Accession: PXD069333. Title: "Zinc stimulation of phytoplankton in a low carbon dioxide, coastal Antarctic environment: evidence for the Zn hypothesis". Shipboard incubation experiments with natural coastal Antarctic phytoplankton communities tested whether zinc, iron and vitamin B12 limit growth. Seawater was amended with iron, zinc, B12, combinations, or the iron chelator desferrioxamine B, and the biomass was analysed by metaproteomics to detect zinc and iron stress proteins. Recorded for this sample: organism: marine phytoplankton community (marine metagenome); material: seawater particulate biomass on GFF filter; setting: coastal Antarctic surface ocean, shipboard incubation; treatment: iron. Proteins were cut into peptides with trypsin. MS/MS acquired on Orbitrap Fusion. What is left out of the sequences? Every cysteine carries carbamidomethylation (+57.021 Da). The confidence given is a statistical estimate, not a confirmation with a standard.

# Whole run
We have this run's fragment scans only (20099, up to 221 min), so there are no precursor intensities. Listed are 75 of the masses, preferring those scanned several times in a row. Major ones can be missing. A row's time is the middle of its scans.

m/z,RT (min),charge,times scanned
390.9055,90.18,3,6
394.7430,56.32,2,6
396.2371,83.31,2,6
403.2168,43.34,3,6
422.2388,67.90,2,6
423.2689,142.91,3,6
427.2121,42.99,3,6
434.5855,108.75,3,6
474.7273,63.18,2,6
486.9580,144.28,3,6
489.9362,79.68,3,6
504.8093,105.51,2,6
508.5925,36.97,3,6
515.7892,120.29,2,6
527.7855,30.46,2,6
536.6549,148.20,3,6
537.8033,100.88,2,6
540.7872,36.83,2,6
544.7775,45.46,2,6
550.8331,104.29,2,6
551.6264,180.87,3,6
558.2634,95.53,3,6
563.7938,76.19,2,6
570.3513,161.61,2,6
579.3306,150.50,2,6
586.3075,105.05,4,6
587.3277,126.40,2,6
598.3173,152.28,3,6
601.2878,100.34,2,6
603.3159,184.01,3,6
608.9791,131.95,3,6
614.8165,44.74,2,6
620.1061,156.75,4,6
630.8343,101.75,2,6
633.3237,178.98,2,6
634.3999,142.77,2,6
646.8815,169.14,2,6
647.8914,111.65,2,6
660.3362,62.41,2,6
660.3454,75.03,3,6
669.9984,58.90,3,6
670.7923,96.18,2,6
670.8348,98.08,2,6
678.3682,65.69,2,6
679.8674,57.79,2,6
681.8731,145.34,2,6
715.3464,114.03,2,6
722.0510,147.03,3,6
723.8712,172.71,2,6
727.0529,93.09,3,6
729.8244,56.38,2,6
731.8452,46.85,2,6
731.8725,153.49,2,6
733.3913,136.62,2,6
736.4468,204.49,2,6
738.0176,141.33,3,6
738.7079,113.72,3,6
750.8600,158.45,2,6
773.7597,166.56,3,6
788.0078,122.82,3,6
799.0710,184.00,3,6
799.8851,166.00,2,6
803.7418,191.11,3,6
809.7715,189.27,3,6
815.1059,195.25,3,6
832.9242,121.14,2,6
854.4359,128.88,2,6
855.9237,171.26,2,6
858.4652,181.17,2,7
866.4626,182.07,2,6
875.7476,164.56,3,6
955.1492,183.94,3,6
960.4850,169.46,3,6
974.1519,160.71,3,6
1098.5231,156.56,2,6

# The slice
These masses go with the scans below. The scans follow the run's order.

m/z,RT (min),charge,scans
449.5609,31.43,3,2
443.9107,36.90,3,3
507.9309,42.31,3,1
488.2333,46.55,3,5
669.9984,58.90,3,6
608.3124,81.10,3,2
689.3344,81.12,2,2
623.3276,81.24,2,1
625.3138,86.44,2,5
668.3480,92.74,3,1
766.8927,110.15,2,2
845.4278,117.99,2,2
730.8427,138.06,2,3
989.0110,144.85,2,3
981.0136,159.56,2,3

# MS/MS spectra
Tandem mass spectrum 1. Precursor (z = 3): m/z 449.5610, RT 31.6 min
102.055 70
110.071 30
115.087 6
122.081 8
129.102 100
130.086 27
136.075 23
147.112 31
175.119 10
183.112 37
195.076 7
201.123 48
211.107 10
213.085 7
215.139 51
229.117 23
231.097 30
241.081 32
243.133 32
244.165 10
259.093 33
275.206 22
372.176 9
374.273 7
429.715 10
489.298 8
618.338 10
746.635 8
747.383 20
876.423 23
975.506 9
Proposed sequence: IEEVEEEDVKK
Estimated probability: 75%
Runners-up: another sequence or form (25%)
Peaks accounted for: E immonium at 102.06; y(1)-H2O at 129.10; y(1)-NH3 at 130.09; y(1) at 147.11; a(2) at 215.14; b(2) at 243.13; y(2) at 275.21; b(3) at 372.18; y(3) at 374.27; y(7)-H2O++ at 429.72; y(4) at 489.30; y(5) at 618.34; y(6) at 747.38; y(7) at 876.42; y(8) at 975.51

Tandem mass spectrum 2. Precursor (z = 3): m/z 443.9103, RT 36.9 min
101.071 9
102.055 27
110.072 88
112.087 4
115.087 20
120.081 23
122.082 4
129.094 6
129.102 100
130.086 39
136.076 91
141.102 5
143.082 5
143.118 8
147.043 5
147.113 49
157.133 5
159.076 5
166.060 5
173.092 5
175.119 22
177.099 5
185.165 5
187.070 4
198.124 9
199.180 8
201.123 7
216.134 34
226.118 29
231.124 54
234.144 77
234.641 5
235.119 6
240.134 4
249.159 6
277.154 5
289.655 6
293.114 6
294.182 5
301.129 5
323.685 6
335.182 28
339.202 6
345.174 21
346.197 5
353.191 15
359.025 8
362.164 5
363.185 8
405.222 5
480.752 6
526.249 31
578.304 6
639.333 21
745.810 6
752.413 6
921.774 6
Proposed sequence: SKHPQLLYESK
Estimated probability: 99%
Peaks accounted for: Q immonium at 101.07; E immonium at 102.06; H immonium at 110.07; y(1)-H2O at 129.10; y(1)-NH3 at 130.09; Y immonium at 136.08; y(1) at 147.11; y(3)-H2O++ at 173.09; b(3)++ at 177.10; b(2)-H2O at 198.12; b(2) at 216.13; int. PQ at 226.12; y(2) at 234.14; int. HP at 235.12; int. LY-CO at 249.16; int. LY at 277.15; b(5)++ at 289.66; int. YE at 293.11; b(3)-H2O at 335.18; int. PQL at 339.20; y(3)-H2O at 345.17; b(6)++ at 346.20; b(3) at 353.19; y(3) at 363.19; y(8)-NH3++ at 480.75; y(4) at 526.25; b(5) at 578.30; y(5) at 639.33; y(6) at 752.41

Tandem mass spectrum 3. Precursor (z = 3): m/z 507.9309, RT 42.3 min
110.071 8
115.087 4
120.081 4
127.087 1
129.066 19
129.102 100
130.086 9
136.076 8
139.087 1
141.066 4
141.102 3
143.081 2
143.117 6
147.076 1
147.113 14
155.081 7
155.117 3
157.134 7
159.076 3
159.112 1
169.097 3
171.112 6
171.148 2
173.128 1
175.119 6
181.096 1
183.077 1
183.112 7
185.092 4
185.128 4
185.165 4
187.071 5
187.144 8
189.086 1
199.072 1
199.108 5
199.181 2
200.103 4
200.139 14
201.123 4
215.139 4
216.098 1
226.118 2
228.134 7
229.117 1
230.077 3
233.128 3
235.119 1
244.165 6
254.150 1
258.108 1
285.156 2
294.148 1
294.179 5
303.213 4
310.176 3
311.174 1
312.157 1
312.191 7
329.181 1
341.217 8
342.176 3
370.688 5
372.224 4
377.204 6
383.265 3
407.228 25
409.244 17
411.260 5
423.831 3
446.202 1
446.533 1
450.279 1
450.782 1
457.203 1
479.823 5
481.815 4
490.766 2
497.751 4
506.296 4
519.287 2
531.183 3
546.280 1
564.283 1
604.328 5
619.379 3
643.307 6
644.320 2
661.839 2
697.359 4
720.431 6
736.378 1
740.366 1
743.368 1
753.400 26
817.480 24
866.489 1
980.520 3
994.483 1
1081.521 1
Proposed sequence: GAADGGLNIPHSEKR
Estimated probability: 99%
Peaks accounted for: H immonium at 110.07; b(2) at 129.07; y(1) at 175.12; b(3) at 200.10; y(2) at 303.21; y(6)++ at 377.20; y(8)++ at 490.77; y(4) at 519.29; y(11)++ at 604.33; y(12)++ at 661.84; y(13)++ at 697.36; y(6)-NH3 at 736.38; y(6) at 753.40; y(7) at 866.49; y(8) at 980.52

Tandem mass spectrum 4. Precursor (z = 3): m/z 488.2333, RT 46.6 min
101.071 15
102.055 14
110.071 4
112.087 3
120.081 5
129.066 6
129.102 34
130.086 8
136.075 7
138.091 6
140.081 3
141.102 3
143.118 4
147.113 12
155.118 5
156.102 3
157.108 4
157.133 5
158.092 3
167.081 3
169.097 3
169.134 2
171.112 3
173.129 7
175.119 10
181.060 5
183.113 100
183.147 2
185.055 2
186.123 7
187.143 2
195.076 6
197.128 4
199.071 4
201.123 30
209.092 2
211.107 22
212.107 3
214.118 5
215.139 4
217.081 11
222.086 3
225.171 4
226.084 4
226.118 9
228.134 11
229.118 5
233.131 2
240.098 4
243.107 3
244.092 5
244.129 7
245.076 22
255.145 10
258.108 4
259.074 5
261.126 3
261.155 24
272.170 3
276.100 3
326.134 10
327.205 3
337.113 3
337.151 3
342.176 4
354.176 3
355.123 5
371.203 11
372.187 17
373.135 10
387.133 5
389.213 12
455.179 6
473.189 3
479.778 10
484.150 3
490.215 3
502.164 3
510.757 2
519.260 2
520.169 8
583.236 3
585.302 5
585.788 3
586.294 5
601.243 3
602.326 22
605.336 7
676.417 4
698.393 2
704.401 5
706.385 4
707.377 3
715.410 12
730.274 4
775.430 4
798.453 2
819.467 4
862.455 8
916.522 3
Proposed sequence: EVDEQM[+15.9949]INVQNK
Estimated probability: 50%
Runners-up: EVDEQM[+15.9949]LNVQNK (50%)
I/L variants: identical fragment masses.
Peaks accounted for (first sequence): Q immonium at 101.07; a(1) at 102.06; y(1)-H2O at 129.10; y(1)-NH3 at 130.09; y(1) at 147.11; a(2) at 201.12; b(2)-H2O at 211.11; b(2) at 229.12; y(2)-NH3 at 244.13; y(2) at 261.16; b(3)-H2O at 326.13; int. INV at 327.21; int. NVQ at 342.18; int. DEQ-H2O at 355.12; y(3)-H2O at 371.20; y(3)-NH3 at 372.19; int. DEQ at 373.14; y(3) at 389.21; b(4)-H2O at 455.18; b(4) at 473.19; int. DEQM[+15.9949] at 520.17; b(5)-H2O at 583.24; y(5)-NH3 at 585.30; b(5) at 601.24; y(5) at 602.33; y(6)-NH3 at 698.39; y(6) at 715.41; b(6)-H2O at 730.27; y(7) at 862.46

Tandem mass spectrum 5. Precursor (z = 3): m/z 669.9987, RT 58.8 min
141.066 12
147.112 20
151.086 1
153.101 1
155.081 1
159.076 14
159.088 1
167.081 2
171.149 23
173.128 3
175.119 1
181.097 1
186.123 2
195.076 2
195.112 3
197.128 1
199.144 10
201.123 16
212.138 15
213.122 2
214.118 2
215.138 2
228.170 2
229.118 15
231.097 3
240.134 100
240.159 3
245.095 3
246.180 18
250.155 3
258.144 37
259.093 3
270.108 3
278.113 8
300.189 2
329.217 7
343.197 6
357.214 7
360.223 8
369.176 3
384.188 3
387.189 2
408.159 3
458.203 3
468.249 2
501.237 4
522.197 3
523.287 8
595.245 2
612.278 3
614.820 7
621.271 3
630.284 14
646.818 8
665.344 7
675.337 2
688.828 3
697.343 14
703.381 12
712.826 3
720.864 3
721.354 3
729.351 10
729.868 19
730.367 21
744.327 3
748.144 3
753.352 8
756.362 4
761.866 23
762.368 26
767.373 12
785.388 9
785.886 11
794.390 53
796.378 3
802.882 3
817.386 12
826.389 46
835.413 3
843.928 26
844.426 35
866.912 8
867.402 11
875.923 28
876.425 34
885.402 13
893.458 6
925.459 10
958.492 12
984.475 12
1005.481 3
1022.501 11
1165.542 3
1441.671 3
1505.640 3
Proposed sequence: GTVVEETNRPGTPM[+15.9949]YNVK
Estimated probability: 99%
Peaks accounted for: b(2)-H2O at 141.07; y(1) at 147.11; int. PG at 155.08; b(2) at 159.08; int. VV-CO at 171.15; int. TV-CO at 173.13; int. NV-CO at 186.12; int. VV at 199.14; int. TV at 201.12; int. NV at 214.12; y(2)-H2O at 228.17; int. VE at 229.12; int. ET at 231.10; b(3)-H2O at 240.13; int. PM[+15.9949] at 245.10; y(2) at 246.18; b(3) at 258.14; int. EE at 259.09; int. YN at 278.11; int. TVV at 300.19; a(4) at 329.22; y(3)-NH3 at 343.20; b(4) at 357.21; y(3) at 360.22; y(6)++ at 384.19; int. PM[+15.9949]Y at 408.16; b(5)-H2O at 468.25; int. ETNR at 501.24; int. PM[+15.9949]YN at 522.20; y(4) at 523.29; y(11)-CH4SO++ at 614.82; int. PM[+15.9949]YNV at 621.27; y(11)++ at 646.82; y(12)-CH4SO++ at 665.34; y(12)-NH3++ at 688.83; y(12)++ at 697.34; y(13)-CH4SO++ at 729.87; y(13)-CH4SO++ isotope at 730.37; y(13)-NH3++ at 753.35; y(13)++ at 761.87; y(13)++ isotope at 762.37; y(6) at 767.37; y(14)-CH4SO++ at 794.39; y(14)-H2O++ at 817.39; y(14)++ at 826.39; y(15)-CH4SO++ at 843.93; y(15)-CH4SO++ isotope at 844.43; y(15)-H2O++ at 866.91; y(15)-NH3++ at 867.40; y(15)++ at 875.92; y(15)++ isotope at 876.43; y(9)-CH4SO at 958.49; y(9) at 1022.50

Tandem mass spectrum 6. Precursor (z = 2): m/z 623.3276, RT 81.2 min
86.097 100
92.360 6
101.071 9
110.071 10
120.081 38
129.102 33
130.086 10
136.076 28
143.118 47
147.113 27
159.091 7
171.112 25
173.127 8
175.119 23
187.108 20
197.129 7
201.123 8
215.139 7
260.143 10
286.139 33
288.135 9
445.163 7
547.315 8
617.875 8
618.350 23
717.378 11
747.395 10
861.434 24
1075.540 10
Proposed sequence: unknown

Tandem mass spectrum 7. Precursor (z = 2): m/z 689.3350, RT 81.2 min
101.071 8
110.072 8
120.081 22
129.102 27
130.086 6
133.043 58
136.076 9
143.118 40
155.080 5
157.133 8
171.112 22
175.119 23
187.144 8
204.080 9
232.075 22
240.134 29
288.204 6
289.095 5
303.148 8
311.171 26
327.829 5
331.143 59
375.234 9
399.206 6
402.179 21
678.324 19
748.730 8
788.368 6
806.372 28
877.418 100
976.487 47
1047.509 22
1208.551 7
Proposed sequence: GLCAVAQCE[+14.0157]SLR
Estimated probability: 90%
Peaks accounted for: Q immonium at 101.07; C(cam) immonium at 133.04; a(2) at 143.12; b(2) at 171.11; y(1) at 175.12; int. CA-CO at 204.08; int. CA at 232.08; y(2) at 288.20; int. QC at 289.10; a(3) at 303.15; b(3) at 331.14; y(3) at 375.23; b(4) at 402.18; y(5) at 678.32; y(6)-H2O at 788.37; y(6) at 806.37; y(7) at 877.42; y(8) at 976.49

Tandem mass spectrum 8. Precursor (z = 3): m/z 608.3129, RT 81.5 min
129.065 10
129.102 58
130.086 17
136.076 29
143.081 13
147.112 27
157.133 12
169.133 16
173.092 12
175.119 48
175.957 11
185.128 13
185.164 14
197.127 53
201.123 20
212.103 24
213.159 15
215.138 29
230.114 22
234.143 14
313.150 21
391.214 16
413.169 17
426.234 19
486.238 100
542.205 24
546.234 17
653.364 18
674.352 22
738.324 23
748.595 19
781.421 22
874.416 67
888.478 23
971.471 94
Proposed sequence: LPNTLNQAPPDAEEVSK
Estimated probability: 90%
Peaks accounted for: y(1)-H2O at 129.10; y(1)-NH3 at 130.09; y(1) at 147.11; y(2) at 234.14; int. PNT at 313.15; int. PDAE at 413.17; b(4) at 426.23; y(9)++ at 486.24; b(6) at 653.36; b(7) at 781.42; y(8) at 874.42; y(9) at 971.47

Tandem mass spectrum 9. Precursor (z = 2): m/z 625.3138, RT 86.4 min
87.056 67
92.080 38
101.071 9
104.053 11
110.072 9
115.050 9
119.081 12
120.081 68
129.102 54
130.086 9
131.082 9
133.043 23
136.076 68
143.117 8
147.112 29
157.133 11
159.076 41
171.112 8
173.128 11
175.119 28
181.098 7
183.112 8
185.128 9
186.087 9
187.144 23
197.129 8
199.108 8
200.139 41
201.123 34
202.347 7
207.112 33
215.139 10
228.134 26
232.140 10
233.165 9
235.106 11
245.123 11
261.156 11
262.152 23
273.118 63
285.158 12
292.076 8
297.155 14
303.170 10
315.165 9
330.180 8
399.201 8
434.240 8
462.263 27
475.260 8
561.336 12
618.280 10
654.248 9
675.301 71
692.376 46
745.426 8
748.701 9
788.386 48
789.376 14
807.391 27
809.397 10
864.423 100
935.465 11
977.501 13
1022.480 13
Proposed sequence: TGNLGDMVTVSR
Estimated probability: 99%
Peaks accounted for: N immonium at 87.06; M immonium at 104.05; a(2) at 131.08; b(2) at 159.08; y(1) at 175.12; a(3) at 245.12; y(2) at 262.15; b(3) at 273.12; y(4) at 462.26; y(5) at 561.34; y(6) at 692.38; y(7) at 807.39; y(8) at 864.42; y(9) at 977.50

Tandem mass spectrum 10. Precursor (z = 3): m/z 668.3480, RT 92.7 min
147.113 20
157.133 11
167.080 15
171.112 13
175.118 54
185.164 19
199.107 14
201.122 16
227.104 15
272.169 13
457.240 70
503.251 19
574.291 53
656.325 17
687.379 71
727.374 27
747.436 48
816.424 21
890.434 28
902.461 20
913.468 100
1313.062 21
Proposed sequence: KVQADNAYLSPELAEQAR
Estimated probability: 99%
Peaks accounted for: y(1) at 175.12; int. PE-CO at 199.11; int. LS at 201.12; int. PE at 227.10; y(8)++ at 457.24; y(4) at 503.25; y(5) at 574.29; b(6) at 656.33; y(6) at 687.38; b(7) at 727.37; y(7) at 816.42; b(8) at 890.43; y(8) at 913.47

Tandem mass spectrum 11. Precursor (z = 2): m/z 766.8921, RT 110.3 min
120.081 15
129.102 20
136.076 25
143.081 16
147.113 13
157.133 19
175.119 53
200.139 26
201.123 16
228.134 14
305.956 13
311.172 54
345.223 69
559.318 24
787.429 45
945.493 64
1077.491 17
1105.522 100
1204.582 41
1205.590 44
Proposed sequence: ISQVCGTLDVDGLR
Estimated probability: 99%
Peaks accounted for: y(1) at 175.12; int. QV-CO at 200.14; b(2) at 201.12; int. QV at 228.13; b(3)-H2O at 311.17; y(3) at 345.22; y(5) at 559.32; y(7) at 787.43; y(9) at 945.49; y(10) at 1105.52

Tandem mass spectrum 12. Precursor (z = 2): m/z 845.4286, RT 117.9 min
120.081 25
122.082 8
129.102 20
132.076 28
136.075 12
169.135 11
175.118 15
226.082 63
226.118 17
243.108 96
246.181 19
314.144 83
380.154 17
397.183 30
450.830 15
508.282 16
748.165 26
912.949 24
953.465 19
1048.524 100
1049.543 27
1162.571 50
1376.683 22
Proposed sequence: NQATINPENTVFDVK
Estimated probability: 90%
Peaks accounted for: F immonium at 120.08; y(1)-H2O at 129.10; b(2)-NH3 at 226.08; b(2) at 243.11; y(2) at 246.18; b(3) at 314.14; b(4)-H2O at 397.18; y(4) at 508.28; y(9) at 1048.52; y(10) at 1162.57; y(12) at 1376.68

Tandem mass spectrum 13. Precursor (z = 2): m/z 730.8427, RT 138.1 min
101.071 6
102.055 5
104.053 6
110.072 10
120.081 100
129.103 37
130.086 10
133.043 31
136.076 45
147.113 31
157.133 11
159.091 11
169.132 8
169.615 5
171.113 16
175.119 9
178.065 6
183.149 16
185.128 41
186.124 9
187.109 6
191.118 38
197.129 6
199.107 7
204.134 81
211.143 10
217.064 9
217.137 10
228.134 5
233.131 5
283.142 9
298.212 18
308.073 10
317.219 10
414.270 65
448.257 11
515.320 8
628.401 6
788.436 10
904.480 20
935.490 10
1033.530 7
Proposed sequence: AFCM[+15.9949]FCLTPIGK
Estimated probability: 99%
Peaks accounted for: M immonium at 104.05; F immonium at 120.08; y(1)-H2O at 129.10; y(1)-NH3 at 130.09; C(cam) immonium at 133.04; y(1) at 147.11; int. IG at 171.11; int. PI-CO at 183.15; y(2)-H2O at 186.12; y(2)-NH3 at 187.11; a(2) at 191.12; int. TP at 199.11; y(2) at 204.13; int. PI at 211.14; int. CM[+15.9949] at 308.07; y(3) at 317.22; y(4) at 414.27; y(5) at 515.32; y(6) at 628.40; y(7) at 788.44; y(8) at 935.49

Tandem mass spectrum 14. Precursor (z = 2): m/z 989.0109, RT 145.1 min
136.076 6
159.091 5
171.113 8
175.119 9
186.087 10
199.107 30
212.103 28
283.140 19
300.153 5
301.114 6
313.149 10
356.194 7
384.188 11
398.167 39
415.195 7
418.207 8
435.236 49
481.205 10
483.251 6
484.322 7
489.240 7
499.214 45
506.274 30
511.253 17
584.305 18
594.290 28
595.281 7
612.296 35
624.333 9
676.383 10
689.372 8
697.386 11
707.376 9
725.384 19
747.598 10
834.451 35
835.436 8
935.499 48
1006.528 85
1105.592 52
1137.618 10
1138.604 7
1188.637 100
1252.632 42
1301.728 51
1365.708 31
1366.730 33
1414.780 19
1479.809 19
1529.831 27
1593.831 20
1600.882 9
Proposed sequence: DPNATIIM[+15.9949]LGTGTGIAP[+15.9949]FR
Estimated probability: 70%
Runners-up: another sequence or form (30%)
Peaks accounted for: int. LG at 171.11; y(1) at 175.12; int. NA at 186.09; int. PN at 212.10; int. PNA at 283.14; int. PNAT at 384.19; b(4) at 398.17; y(3)-NH3 at 418.21; y(3) at 435.24; b(5)-H2O at 481.21; y(4)-NH3 at 489.24; b(5) at 499.21; y(4) at 506.27; a(6) at 584.31; b(6)-H2O at 594.29; b(6)-NH3 at 595.28; b(6) at 612.30; y(6) at 676.38; a(7) at 697.39; b(7)-H2O at 707.38; b(7) at 725.38; y(8) at 834.45; y(9) at 935.50; y(11) at 1105.59; y(12)-CH4SO at 1188.64; y(12) at 1252.63; y(13)-CH4SO at 1301.73; y(13) at 1365.71

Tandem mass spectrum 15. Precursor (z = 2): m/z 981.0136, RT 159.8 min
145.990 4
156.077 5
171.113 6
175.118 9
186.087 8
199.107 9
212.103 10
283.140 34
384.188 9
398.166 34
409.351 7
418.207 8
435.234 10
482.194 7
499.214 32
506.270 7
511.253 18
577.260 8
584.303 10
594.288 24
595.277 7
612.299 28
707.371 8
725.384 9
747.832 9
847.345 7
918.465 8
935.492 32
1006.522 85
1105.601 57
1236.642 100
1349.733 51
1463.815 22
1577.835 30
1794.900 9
Proposed sequence: DPNATIIMLGTGTGIAP[+15.9949]FR
Estimated probability: 75%
Runners-up: another sequence or form (25%)
Peaks accounted for: int. LG at 171.11; y(1) at 175.12; int. NA at 186.09; int. PN at 212.10; int. PNA at 283.14; int. PNAT at 384.19; b(4) at 398.17; y(3)-NH3 at 418.21; y(3) at 435.23; b(5)-NH3 at 482.19; b(5) at 499.21; y(4) at 506.27; a(6) at 584.30; b(6)-H2O at 594.29; b(6)-NH3 at 595.28; b(6) at 612.30; b(7)-H2O at 707.37; b(7) at 725.38; y(9)-NH3 at 918.47; y(9) at 935.49; y(11) at 1105.60; y(12) at 1236.64; y(13) at 1349.73

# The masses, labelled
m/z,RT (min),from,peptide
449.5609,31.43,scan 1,IEEVEEEDVKK (uncertain)
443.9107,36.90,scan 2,SKHPQLLYESK
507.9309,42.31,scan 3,GAADGGLNIPHSEKR
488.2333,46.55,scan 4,EVDEQM[+15.9949]INVQNK (I or L uncertain)
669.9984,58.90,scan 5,GTVVEETNRPGTPM[+15.9949]YNVK
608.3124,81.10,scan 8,LPNTLNQAPPDAEEVSK
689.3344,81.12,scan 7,GLCAVAQCE[+14.0157]SLR
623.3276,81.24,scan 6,not assigned
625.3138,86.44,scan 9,TGNLGDMVTVSR
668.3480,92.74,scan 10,KVQADNAYLSPELAEQAR
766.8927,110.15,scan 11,ISQVCGTLDVDGLR
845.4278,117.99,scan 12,NQATINPENTVFDVK
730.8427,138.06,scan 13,AFCM[+15.9949]FCLTPIGK
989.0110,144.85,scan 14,DPNATIIM[+15.9949]LGTGTGIAP[+15.9949]FR (uncertain)
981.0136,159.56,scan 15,DPNATIIMLGTGTGIAP[+15.9949]FR (uncertain)